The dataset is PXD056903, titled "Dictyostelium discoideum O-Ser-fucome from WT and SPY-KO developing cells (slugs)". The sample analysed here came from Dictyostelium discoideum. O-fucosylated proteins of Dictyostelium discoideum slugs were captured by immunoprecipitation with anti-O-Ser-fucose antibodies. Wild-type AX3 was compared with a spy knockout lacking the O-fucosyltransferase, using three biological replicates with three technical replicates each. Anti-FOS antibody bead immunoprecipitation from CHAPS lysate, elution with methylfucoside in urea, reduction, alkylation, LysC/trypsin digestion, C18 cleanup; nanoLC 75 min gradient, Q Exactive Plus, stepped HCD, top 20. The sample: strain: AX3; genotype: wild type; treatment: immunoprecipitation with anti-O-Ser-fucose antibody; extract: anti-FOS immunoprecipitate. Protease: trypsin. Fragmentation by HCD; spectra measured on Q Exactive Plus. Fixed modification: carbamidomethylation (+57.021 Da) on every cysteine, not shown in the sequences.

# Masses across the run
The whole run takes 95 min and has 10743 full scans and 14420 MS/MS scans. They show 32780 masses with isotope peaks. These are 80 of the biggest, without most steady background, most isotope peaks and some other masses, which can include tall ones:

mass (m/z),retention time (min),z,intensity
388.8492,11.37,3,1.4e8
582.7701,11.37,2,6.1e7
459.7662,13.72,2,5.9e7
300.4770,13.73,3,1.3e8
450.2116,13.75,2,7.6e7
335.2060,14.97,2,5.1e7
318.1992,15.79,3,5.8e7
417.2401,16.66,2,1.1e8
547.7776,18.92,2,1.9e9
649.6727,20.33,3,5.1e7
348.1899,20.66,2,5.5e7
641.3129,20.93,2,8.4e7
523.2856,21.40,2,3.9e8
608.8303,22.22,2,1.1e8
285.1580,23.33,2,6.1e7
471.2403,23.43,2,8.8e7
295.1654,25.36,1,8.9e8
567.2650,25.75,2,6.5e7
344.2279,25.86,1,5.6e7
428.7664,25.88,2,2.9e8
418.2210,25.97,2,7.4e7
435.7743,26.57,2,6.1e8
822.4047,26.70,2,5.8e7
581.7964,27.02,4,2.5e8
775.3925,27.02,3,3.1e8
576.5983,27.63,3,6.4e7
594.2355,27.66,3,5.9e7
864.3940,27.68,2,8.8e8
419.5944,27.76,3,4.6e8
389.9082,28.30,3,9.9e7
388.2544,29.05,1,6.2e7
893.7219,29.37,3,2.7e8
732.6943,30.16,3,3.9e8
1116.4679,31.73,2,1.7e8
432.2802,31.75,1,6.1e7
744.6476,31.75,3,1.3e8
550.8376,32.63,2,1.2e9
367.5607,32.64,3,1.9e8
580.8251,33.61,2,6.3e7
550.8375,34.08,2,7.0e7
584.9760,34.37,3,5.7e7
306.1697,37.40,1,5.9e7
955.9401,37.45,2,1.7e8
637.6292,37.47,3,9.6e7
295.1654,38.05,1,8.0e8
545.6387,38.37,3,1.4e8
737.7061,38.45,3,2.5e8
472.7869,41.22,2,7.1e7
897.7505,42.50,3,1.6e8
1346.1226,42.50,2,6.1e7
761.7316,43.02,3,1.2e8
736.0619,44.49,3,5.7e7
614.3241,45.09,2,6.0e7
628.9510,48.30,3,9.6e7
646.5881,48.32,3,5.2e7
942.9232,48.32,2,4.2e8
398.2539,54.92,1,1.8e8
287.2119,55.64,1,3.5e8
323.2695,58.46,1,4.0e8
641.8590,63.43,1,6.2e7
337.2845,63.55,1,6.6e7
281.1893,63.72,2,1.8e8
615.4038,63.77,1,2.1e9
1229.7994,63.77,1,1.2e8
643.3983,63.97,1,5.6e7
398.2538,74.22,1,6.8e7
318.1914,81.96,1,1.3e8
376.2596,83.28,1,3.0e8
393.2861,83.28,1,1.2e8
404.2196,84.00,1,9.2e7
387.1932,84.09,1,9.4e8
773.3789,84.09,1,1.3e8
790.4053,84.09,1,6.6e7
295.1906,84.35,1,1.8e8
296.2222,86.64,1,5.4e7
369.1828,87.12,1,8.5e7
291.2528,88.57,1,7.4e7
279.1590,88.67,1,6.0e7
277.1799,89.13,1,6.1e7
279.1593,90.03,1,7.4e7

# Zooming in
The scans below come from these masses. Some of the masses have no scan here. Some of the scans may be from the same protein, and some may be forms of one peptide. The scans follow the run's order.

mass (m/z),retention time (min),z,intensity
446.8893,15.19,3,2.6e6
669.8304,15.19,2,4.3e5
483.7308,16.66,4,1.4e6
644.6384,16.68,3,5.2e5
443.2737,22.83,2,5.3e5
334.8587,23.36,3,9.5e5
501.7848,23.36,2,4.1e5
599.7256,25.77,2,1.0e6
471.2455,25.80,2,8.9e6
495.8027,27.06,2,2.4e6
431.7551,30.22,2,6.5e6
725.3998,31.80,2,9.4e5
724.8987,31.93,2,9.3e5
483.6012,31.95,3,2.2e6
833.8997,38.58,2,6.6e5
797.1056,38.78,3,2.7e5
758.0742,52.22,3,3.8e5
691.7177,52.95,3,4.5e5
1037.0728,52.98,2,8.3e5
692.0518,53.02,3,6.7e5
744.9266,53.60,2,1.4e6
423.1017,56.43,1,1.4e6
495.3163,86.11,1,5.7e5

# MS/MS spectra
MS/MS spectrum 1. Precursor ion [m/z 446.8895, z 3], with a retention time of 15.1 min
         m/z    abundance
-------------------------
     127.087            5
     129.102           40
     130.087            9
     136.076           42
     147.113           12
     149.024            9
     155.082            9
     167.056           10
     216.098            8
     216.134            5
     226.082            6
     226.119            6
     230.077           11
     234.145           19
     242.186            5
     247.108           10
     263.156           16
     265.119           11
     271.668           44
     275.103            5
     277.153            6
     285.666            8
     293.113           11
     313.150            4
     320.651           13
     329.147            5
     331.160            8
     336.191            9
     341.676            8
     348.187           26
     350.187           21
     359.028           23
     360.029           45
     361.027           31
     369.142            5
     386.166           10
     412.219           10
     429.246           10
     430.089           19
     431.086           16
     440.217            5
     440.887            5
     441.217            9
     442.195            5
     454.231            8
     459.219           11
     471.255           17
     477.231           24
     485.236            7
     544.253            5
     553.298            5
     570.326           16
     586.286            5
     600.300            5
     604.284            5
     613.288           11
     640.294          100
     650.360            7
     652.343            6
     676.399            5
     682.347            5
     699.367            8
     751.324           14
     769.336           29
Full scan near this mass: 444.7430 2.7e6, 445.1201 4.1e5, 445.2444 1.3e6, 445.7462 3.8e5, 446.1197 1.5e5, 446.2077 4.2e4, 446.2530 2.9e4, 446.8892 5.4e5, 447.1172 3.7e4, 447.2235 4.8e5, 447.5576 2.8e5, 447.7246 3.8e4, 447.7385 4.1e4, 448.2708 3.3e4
Candidate: IKDNVEYENSK (0.99)
Marked peaks:
129.102  y1-H2O
130.087  y1-NH3
136.076  immonium Y
147.113  y1
216.134  y2-H2O
230.077  internal-DN
234.145  y2
242.186  b2
265.119  internal-EY-CO
275.103  internal-EY-H2O
277.153  b5-NH3(2+)
285.666  b5(2+)
293.113  internal-EY
320.651  y5(2+)
329.147  internal-DNV
331.160  y3-NH3
341.676  b6-NH3(2+)
348.187  y3
350.187  b6(2+)
440.887  precursor-H2O(3+)
441.217  precursor-NH3(3+)
454.231  b4-NH3
459.219  y4-H2O
471.255  b4
477.231  y4
544.253  b9-H2O(2+)
553.298  b5-NH3
570.326  b5
604.284  y10-H2O(2+)
613.288  y10(2+)
640.294  y5
682.347  b6-NH3
699.367  b6
751.324  y6-H2O
769.336  y6

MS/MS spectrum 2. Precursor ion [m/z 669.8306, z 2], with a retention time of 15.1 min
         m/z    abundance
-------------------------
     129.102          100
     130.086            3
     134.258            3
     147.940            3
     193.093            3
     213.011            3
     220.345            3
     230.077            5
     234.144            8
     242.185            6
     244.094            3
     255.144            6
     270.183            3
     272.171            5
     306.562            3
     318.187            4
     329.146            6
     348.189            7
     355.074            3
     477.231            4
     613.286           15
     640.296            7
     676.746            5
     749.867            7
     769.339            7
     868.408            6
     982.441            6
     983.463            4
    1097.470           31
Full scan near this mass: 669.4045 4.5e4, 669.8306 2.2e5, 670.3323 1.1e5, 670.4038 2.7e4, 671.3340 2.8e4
The same neutral mass as scan 1, at another charge and at about the same time. The peaks in common include that scan's b2, y2, y3, y4, y5, y6 and y10(2+).
Candidate: IKDNVEYENSK (0.99)
Marked peaks:
129.102  y1-H2O
130.086  y1-NH3
234.144  y2
242.185  b2
329.146  internal-DNV
348.189  y3
477.231  y4
613.286  y10(2+)
640.296  y5
769.339  y6
868.408  y7
982.441  y8
1097.470  y9

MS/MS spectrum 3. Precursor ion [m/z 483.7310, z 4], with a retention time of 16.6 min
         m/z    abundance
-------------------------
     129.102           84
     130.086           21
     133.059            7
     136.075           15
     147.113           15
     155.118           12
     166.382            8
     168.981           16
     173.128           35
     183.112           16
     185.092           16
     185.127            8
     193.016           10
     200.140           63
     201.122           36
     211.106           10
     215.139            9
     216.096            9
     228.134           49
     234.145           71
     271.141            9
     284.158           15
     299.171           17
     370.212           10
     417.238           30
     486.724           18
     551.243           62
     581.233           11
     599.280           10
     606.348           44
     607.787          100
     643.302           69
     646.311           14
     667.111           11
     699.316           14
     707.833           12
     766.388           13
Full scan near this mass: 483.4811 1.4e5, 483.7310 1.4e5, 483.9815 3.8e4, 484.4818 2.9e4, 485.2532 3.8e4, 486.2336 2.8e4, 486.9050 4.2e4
Candidate: LSTSQEALENEHDKDSK via the M+1 peak (0.99)
Marked peaks:
129.102  y1-H2O
130.086  y1-NH3
147.113  y1
173.128  a2
183.112  b2-H2O
185.127  internal-AL
201.122  b2
216.096  internal-SQ
234.145  y2
284.158  b3-H2O
486.724  y8(2+)
551.243  y9(2+)
599.280  y10-NH3(2+)
607.787  y10(2+)
643.302  y11(2+)
646.311  b6
699.316  y12-NH3(2+)
707.833  y12(2+)

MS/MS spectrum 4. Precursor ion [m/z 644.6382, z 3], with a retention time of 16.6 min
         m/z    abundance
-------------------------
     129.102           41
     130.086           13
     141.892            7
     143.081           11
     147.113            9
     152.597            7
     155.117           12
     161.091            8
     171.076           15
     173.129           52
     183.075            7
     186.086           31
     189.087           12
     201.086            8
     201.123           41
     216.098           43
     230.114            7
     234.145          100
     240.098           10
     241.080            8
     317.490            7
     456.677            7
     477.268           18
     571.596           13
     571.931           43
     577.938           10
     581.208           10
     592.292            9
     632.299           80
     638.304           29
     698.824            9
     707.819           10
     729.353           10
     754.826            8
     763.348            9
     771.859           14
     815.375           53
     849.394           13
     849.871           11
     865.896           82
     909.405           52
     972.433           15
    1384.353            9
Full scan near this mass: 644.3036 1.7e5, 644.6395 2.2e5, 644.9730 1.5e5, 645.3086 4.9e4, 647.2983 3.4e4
Candidate: LSTSQEALENEHDKDSK via the M+1 peak (0.99)
Marked peaks:
129.102  y1-H2O
130.086  y1-NH3
147.113  y1
161.091  internal-ST-CO
171.076  internal-ST-H2O
173.129  a2
183.075  internal-EA-H2O
189.087  internal-ST
201.086  internal-EA
201.123  b2
216.098  internal-SQ
234.145  y2
477.268  y4
592.292  y5
638.304  precursor-H2O(3+)
698.824  y12-H2O(2+)
707.819  y12(2+)
729.353  y6
763.348  y13-NH3(2+)
771.859  y13(2+)
815.375  y14(2+)
849.394  b15(2+)
865.896  y15(2+)
909.405  y16(2+)
972.433  y8

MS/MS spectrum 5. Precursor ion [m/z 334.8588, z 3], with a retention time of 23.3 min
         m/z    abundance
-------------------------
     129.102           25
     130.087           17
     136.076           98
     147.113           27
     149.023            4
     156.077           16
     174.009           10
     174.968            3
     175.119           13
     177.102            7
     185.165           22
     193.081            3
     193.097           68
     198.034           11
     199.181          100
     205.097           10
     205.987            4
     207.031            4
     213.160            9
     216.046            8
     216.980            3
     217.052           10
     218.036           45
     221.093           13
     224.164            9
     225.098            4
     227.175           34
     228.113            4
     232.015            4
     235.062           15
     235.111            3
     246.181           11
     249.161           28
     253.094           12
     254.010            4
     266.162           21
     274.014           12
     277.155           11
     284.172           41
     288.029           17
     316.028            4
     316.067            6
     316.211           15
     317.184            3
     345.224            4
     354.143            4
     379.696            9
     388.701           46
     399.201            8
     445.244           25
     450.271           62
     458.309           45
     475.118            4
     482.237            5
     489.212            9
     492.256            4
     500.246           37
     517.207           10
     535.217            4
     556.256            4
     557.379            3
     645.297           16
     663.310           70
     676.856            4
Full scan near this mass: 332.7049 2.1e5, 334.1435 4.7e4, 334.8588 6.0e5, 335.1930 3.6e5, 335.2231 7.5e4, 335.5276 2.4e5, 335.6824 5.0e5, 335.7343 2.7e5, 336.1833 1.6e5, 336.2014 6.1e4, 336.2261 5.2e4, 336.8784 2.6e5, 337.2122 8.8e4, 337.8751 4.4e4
Candidate: LLIYTDHK (0.99)
Marked peaks:
129.102  y1-H2O
130.087  y1-NH3
136.076  immonium Y
147.113  y1
199.181  a2
225.098  internal-DH-CO
227.175  b2
249.161  internal-IY-CO
253.094  internal-DH
266.162  y2-H2O
277.155  internal-IY
284.172  y2
354.143  internal-TDH
379.696  y6-H2O(2+)
388.701  y6(2+)
399.201  y3
445.244  y7(2+)
482.237  y4-H2O
500.246  y4
517.207  internal-YTDH
645.297  y5-H2O
663.310  y5

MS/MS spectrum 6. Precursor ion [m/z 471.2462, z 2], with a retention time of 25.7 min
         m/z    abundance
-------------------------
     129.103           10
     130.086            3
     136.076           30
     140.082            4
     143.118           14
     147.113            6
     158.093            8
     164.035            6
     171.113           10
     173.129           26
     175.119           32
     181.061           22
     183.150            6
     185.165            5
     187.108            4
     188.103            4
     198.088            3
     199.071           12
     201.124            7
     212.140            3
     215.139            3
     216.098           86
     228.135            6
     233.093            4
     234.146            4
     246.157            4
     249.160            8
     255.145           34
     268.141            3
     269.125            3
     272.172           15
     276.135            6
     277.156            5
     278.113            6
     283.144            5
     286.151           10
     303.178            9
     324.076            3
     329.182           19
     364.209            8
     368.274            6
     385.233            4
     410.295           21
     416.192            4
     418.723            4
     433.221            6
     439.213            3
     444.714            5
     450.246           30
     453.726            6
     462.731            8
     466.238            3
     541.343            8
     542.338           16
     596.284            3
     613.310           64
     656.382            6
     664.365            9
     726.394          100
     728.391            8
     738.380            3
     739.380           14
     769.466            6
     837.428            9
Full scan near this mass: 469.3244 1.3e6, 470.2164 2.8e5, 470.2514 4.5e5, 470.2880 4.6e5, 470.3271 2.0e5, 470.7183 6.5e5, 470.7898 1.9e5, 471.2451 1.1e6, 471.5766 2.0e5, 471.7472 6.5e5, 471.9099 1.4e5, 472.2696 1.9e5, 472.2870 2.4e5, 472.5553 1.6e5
Candidate: SQLYFQR (0.99)
Marked peaks:
136.076  immonium Y
158.093  y1-NH3
175.119  y1
188.103  a2
198.088  b2-H2O
199.071  b2-NH3
216.098  b2
249.160  internal-LY-CO
276.135  internal-FQ
277.156  internal-LY
286.151  y2-NH3
303.178  y2
329.182  b3
433.221  y3-NH3
450.246  y3
462.731  precursor-NH3(2+)
596.284  y4-NH3
613.310  y4
726.394  y5
837.428  y6-NH3

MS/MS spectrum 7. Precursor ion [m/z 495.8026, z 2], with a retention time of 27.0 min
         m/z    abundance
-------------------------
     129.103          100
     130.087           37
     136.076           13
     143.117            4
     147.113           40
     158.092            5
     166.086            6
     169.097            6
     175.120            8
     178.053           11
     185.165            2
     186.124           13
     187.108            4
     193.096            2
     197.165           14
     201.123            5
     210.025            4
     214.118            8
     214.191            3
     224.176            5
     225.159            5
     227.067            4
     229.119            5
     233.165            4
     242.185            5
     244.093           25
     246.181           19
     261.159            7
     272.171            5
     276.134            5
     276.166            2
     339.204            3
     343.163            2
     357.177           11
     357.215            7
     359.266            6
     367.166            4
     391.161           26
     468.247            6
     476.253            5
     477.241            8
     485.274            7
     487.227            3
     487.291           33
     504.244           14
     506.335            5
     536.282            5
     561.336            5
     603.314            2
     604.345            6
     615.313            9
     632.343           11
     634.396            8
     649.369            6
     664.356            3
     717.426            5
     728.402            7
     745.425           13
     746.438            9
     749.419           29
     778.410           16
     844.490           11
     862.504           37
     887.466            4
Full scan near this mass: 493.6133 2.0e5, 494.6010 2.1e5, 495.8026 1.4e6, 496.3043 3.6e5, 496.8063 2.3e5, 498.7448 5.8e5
Candidate: KLDQFLVK (0.99)
Marked peaks:
129.103  y1-H2O
130.087  y1-NH3
147.113  y1
201.123  internal-LD-CO
214.191  a2
224.176  b2-H2O
225.159  b2-NH3
229.119  internal-LD
233.165  internal-FL-CO
242.185  b2
244.093  internal-DQ
246.181  y2
261.159  internal-FL
276.134  internal-QF
339.204  b3-H2O
357.177  internal-LDQ
357.215  b3
359.266  y3
391.161  internal-DQF
468.247  b4-NH3
485.274  b4
487.291  precursor-NH3(2+)
504.244  internal-LDQF
506.335  y4
604.345  a5
615.313  b5-NH3
632.343  b5
634.396  y5
717.426  a6
728.402  b6-NH3
745.425  b6
749.419  y6
844.490  b7
862.504  y7
Likely interfering peptide: NVELYTPR (2+, m/z 496.26): y1 175.120, b2 214.118, y2 272.171, b3 343.163, y4 536.282, y5 649.369, y6 778.410

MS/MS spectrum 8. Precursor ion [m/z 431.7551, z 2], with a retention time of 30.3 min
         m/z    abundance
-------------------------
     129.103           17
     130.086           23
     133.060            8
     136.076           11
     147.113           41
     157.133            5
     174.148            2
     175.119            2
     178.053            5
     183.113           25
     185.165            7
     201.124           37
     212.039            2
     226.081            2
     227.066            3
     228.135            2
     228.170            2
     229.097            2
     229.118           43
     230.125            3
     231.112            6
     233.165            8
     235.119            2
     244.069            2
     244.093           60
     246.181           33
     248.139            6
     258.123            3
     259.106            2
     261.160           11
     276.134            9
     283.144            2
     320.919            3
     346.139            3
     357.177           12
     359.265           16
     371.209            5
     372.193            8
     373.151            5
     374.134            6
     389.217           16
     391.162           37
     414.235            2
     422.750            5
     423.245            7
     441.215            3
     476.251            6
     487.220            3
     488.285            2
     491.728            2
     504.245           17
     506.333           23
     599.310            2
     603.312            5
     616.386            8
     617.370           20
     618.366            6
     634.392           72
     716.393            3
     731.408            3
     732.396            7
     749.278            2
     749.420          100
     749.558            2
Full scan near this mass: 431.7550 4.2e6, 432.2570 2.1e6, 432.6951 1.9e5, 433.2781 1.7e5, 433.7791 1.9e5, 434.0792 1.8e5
Relative to scan 7, this peptide measures about 128.09 Da lighter. Recurring here: scan 7's y1, y2, y3, y4, y5 and y6. Moved by the same mass: that scan's b3 to 229.118 (b2 here), b4 to 357.177 (b3 here), b5 to 504.245 (b4 here), b7 to 716.393 (b6 here).
Candidate: LDQFLVK (0.99)
Marked peaks:
129.103  y1-H2O
130.086  y1-NH3
147.113  y1
201.124  a2
228.170  y2-H2O
229.118  b2
233.165  internal-FL-CO
244.093  internal-DQ
246.181  y2
248.139  internal-QF-CO
261.160  internal-FL
276.134  internal-QF
357.177  b3
359.265  y3
389.217  internal-QFL
391.162  internal-DQF
422.750  precursor-H2O(2+)
423.245  precursor-NH3(2+)
476.251  a4
487.220  b4-NH3
488.285  internal-QFLV
504.245  b4
506.333  y4
617.370  y5-NH3
634.392  y5
716.393  b6
731.408  y6-H2O
732.396  y6-NH3
749.420  y6

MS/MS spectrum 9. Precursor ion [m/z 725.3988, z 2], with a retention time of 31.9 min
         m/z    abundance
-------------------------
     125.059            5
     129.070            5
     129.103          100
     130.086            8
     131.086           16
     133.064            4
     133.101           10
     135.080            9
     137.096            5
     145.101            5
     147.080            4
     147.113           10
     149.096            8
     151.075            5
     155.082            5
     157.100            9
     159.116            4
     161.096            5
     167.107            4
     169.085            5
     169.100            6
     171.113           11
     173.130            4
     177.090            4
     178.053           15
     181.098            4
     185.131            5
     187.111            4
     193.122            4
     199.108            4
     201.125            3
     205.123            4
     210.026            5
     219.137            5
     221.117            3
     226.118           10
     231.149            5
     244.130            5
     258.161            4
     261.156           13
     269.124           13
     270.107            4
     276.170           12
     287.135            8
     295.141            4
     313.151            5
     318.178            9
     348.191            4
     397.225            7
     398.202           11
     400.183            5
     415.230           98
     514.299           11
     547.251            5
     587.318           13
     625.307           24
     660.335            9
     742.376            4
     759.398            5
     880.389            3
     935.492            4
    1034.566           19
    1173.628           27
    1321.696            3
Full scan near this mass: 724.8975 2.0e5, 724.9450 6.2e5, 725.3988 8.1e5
Candidate: KFPTNSFLVPGNK via the M+1 peak (0.99)
Marked peaks:
129.103  y1-H2O
130.086  y1-NH3
147.113  y1
244.130  y2-NH3
258.161  b2-H2O
261.156  y2
269.124  internal-PGN
276.170  b2
295.141  internal-PTN-H2O
313.151  internal-PTN
318.178  y3
348.191  internal-SFL
398.202  y4-NH3
400.183  internal-PTNS
415.230  y4
514.299  y5
547.251  internal-PTNSF
587.318  y11(2+)
660.335  internal-PTNSFL
935.492  b8
1034.566  b9
1173.628  y11

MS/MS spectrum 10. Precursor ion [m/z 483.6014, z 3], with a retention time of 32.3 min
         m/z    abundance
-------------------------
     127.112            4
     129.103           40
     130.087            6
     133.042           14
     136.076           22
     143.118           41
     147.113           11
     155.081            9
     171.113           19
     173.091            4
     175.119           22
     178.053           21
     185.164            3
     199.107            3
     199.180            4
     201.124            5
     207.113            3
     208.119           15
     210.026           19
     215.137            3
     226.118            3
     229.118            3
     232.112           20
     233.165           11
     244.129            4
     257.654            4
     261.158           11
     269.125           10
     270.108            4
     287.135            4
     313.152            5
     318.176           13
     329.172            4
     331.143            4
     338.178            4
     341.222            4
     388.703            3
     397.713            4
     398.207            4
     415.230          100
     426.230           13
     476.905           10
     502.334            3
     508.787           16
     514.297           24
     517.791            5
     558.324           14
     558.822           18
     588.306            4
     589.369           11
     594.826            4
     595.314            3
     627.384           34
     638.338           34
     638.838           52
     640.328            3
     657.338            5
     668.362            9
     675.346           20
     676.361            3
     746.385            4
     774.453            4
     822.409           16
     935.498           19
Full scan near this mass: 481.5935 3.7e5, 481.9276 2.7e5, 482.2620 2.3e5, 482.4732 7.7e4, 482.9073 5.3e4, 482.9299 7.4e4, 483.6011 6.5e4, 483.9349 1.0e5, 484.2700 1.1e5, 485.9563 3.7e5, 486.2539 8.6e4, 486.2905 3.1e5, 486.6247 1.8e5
Candidate: KFPTNSFLVPGNK (0.99)
Marked peaks:
129.103  y1-H2O
130.087  y1-NH3
147.113  y1
208.119  y4(2+)
244.129  y2-NH3
257.654  y5(2+)
261.158  y2
269.125  internal-PGN
313.152  internal-PTN
318.176  y3
329.172  b6-H2O(2+)
338.178  b6(2+)
398.207  y4-NH3
415.230  y4
508.787  b9-H2O(2+)
514.297  y5
517.791  b9(2+)
588.306  b5
594.826  b11(2+)
627.384  y6
657.338  b6-H2O
675.346  b6
774.453  y7
822.409  b7
935.498  b8

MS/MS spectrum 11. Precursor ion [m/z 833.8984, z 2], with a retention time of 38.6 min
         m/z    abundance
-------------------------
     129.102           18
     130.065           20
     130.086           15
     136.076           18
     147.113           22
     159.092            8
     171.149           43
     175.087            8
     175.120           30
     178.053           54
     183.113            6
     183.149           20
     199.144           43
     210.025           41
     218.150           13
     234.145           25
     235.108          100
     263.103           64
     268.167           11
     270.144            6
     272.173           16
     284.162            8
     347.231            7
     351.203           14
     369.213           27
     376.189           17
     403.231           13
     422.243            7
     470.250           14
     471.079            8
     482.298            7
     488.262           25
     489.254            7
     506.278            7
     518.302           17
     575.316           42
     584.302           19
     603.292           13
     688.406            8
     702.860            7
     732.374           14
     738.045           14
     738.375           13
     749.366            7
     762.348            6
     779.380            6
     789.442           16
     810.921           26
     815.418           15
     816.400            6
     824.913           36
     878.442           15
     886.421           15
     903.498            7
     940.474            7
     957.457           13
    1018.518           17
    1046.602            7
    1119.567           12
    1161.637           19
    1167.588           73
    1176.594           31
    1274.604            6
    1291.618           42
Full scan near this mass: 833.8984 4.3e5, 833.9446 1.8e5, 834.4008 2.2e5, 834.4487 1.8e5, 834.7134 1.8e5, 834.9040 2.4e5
Candidate: DFIDGTDNTLGGNLSK (0.99)
Marked peaks:
129.102  y1-H2O
130.086  y1-NH3
147.113  y1
234.145  y2
235.108  a2
263.103  b2
347.231  y3
376.189  b3
518.302  y5
575.316  y6
688.406  y7
702.860  y14(2+)
789.442  y8
903.498  y9
1018.518  y10
1119.567  y11
1176.594  y12
1274.604  y13-NH3
1291.618  y13

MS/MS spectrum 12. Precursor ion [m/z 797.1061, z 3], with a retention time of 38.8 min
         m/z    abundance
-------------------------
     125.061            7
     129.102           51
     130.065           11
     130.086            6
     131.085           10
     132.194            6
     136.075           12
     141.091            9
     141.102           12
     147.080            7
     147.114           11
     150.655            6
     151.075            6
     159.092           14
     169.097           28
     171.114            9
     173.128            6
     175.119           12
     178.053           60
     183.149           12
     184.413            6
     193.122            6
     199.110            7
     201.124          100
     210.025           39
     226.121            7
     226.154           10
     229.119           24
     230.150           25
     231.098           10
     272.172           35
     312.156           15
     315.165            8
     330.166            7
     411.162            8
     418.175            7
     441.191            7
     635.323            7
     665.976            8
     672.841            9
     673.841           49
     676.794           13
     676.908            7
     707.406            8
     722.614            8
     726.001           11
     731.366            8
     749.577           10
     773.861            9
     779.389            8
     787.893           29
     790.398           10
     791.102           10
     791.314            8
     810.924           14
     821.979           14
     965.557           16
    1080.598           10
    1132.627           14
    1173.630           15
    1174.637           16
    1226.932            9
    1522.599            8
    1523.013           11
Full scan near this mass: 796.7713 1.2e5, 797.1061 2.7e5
Candidate: DLTESSITKPALPKENLSAFVK via the M+1 peak (0.90)
Marked peaks:
129.102  y1-H2O
130.086  y1-NH3
147.114  y1
201.124  a2
229.119  b2
312.156  b3-H2O
315.165  internal-NLS
330.166  b3
441.191  b4-H2O
707.406  y13(2+)
791.102  precursor-NH3(3+)
821.979  y15(2+)
965.557  y18(2+)
1080.598  y20(2+)
1132.627  y10

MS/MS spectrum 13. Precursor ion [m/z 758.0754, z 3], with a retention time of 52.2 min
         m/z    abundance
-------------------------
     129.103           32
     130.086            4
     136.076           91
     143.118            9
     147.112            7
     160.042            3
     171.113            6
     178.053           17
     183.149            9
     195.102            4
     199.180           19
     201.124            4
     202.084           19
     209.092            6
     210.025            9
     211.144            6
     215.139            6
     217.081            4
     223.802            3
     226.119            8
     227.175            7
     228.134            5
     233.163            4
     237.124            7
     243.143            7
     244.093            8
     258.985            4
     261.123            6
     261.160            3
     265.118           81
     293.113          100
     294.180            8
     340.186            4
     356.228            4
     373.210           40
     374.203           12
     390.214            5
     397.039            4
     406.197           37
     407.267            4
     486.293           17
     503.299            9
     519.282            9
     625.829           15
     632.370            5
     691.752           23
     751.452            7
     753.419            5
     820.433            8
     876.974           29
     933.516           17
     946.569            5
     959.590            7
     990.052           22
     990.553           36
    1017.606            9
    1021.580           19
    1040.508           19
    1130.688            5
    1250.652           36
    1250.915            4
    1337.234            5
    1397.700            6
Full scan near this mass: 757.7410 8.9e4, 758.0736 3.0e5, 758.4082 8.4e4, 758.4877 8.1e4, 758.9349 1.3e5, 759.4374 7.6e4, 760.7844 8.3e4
Candidate: YELLLNKFPIENENFLFK via the M+1 peak (0.99)
Marked peaks:
129.103  y1-H2O
130.086  y1-NH3
136.076  immonium Y
147.112  y1
183.149  internal-PI-CO
199.180  internal-LL-CO
211.144  internal-PI
227.175  internal-LL
228.134  internal-LN
244.093  internal-EN
261.160  internal-FL
265.118  a2
293.113  b2
294.180  y2
340.186  internal-PIE
356.228  internal-LNK
390.214  y6-H2O(2+)
406.197  b3
407.267  y3
503.299  internal-LNKF
519.282  b4
625.829  y10(2+)
632.370  b5
820.433  y13(2+)
876.974  y14(2+)
933.516  y15(2+)
990.052  y16(2+)
990.553  y16(2+)+i
1021.580  b8
1040.508  y8
1250.652  y10
1397.700  y11

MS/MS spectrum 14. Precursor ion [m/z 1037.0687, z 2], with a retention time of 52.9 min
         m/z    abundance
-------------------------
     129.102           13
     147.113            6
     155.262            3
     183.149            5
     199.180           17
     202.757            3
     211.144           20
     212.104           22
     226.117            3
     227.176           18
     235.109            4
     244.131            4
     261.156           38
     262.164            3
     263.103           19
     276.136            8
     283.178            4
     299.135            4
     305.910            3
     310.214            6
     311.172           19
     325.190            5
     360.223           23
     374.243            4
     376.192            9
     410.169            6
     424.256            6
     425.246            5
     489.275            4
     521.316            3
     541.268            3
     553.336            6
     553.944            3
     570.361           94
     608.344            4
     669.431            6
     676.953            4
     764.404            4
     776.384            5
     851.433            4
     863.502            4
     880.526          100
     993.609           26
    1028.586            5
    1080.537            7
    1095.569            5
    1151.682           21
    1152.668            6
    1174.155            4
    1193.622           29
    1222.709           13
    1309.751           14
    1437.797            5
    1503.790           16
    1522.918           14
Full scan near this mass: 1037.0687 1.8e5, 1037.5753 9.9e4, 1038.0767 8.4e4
Candidate: LLFDFQSASALPNVPIVNK (0.99)
Marked peaks:
129.102  y1-H2O
147.113  y1
183.149  internal-LP-CO
199.180  a2
211.144  internal-LP
212.104  internal-PN
227.176  b2
235.109  internal-FD-CO
244.131  y2-NH3
261.156  y2
263.103  internal-FD
276.136  internal-FQ
310.214  internal-VPI
311.172  internal-PNV
325.190  internal-LPN
360.223  y3
374.243  b3
410.169  internal-FDF
424.256  internal-LPNV
489.275  b4
553.336  y5-NH3
570.361  y5
669.431  y6
764.404  b6
851.433  b7
863.502  y8-NH3
880.526  y8
993.609  y9
1080.537  b10
1151.682  y11
1193.622  b11
1222.709  y12
1309.751  y13
1437.797  y14
1503.790  b14

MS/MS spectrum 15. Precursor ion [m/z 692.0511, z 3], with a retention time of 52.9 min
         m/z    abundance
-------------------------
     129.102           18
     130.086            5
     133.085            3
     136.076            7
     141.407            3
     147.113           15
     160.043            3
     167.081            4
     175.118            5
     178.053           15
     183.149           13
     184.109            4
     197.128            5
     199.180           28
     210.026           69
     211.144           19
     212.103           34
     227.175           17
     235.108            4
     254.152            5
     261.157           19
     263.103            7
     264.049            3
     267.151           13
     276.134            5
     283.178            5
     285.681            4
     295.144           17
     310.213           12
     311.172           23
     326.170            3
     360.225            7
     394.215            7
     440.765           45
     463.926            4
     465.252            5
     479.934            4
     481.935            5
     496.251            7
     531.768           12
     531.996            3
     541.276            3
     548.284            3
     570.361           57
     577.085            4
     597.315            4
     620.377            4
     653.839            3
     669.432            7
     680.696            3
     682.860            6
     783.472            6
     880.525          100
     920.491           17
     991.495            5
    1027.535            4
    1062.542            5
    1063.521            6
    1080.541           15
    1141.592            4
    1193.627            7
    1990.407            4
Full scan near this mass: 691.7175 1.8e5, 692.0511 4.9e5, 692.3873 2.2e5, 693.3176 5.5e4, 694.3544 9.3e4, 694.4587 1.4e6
Candidate: LLFDFQSASALPNVPIVNK via the M+1 peak (0.99)
Marked peaks:
129.102  y1-H2O
130.086  y1-NH3
147.113  y1
183.149  internal-LP-CO
184.109  internal-PN-CO
197.128  internal-VP
199.180  a2
211.144  internal-LP
212.103  internal-PN
227.175  b2
235.108  internal-FD-CO
261.157  y2
263.103  internal-FD
276.134  internal-FQ
285.681  y5(2+)
310.213  internal-VPI
311.172  internal-PNV
360.225  y3
440.765  y8(2+)
570.361  y5
620.377  internal-PNVPIV
669.432  y6
783.472  y7
880.525  y8
991.495  b9-H2O
1063.521  b10-NH3
1080.541  b10
1193.627  b11

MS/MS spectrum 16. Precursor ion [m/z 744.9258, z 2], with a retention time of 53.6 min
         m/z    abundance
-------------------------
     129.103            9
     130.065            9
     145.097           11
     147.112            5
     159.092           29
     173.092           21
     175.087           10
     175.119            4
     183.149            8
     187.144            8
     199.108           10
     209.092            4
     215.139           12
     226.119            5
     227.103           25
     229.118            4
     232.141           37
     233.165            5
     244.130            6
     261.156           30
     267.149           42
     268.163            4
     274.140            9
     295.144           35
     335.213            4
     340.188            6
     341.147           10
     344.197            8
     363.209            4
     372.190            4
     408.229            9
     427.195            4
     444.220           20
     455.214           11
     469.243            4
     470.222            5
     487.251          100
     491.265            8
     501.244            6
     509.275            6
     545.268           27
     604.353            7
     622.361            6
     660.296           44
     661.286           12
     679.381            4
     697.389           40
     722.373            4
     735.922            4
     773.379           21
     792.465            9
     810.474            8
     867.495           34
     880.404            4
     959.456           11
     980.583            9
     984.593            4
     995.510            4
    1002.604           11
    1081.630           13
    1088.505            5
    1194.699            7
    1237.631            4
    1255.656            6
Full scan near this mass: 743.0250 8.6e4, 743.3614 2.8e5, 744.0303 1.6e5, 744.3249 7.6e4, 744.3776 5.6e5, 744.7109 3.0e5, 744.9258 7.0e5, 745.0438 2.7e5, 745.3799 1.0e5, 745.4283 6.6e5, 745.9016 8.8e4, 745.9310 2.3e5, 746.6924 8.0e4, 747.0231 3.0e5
Candidate: FFLTLGLPIPENK (0.99)
Marked peaks:
129.103  y1-H2O
147.112  y1
187.144  internal-LT-CO
199.108  internal-PE-CO
209.092  internal-PE-H2O
215.139  internal-LT
227.103  internal-PE
244.130  y2-NH3
261.156  y2
267.149  a2
268.163  internal-GLP
295.144  b2
340.188  internal-IPE
341.147  internal-PEN
372.190  y3-H2O
408.229  b3
469.243  y4-H2O
470.222  y4-NH3
487.251  y4
491.265  b4-H2O
509.275  b4
604.353  b5-H2O
622.361  b5
679.381  b6
697.389  y6
735.922  precursor-H2O(2+)
792.465  b7
810.474  y7
867.495  y8
980.583  y9
984.593  b9-H2O
1002.604  b9
1081.630  y10

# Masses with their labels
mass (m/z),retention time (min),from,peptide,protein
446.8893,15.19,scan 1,IKDNVEYENSK,RCR-type E3 ubiquitin transferase (Q54P29)
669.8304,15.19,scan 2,IKDNVEYENSK,RCR-type E3 ubiquitin transferase (Q54P29)
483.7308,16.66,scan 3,LSTSQEALENEHDKDSK via the M+1 peak,RCR-type E3 ubiquitin transferase (Q54P29)
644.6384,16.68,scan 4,LSTSQEALENEHDKDSK via the M+1 peak,RCR-type E3 ubiquitin transferase (Q54P29)
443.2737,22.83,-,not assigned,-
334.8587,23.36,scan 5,LLIYTDHK,RCR-type E3 ubiquitin transferase (Q54P29)
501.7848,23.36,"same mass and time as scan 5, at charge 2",LLIYTDHK,RCR-type E3 ubiquitin transferase (Q54P29)
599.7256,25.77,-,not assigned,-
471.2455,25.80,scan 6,SQLYFQR,RCR-type E3 ubiquitin transferase (Q54P29)
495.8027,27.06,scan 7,KLDQFLVK,RCR-type E3 ubiquitin transferase (Q54P29)
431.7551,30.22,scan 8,LDQFLVK,RCR-type E3 ubiquitin transferase (Q54P29)
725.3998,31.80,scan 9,KFPTNSFLVPGNK via the M+1 peak,RCR-type E3 ubiquitin transferase (Q54P29)
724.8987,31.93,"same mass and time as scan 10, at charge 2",KFPTNSFLVPGNK,RCR-type E3 ubiquitin transferase (Q54P29)
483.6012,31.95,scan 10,KFPTNSFLVPGNK,RCR-type E3 ubiquitin transferase (Q54P29)
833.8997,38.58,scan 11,DFIDGTDNTLGGNLSK,RCR-type E3 ubiquitin transferase (Q54P29)
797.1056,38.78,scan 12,DLTESSITKPALPKENLSAFVK via the M+1 peak,RCR-type E3 ubiquitin transferase (Q54P29)
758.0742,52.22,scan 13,YELLLNKFPIENENFLFK via the M+1 peak,RCR-type E3 ubiquitin transferase (Q54P29)
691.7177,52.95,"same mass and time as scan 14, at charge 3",LLFDFQSASALPNVPIVNK,RCR-type E3 ubiquitin transferase (Q54P29)
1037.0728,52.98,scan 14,LLFDFQSASALPNVPIVNK,RCR-type E3 ubiquitin transferase (Q54P29)
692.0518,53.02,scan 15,LLFDFQSASALPNVPIVNK via the M+1 peak,RCR-type E3 ubiquitin transferase (Q54P29)
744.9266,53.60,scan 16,FFLTLGLPIPENK,RCR-type E3 ubiquitin transferase (Q54P29)
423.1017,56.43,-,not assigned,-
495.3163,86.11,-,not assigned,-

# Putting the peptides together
- Scans 1, 2, 3, 4, 5, 6, 7, 8, 9, 10, 11, 12, 13, 14, 15 and 16: 12 peptides of RCR-type E3 ubiquitin transferase (DDB_G0284853, Q54P29). These scans cover residues 1934-1941, 1954-1985, 2078-2085, 2272-2278, 2283-2293, 2355-2383, 2431-2448, 2517-2533 and 2688-2709 of its 4164 residues.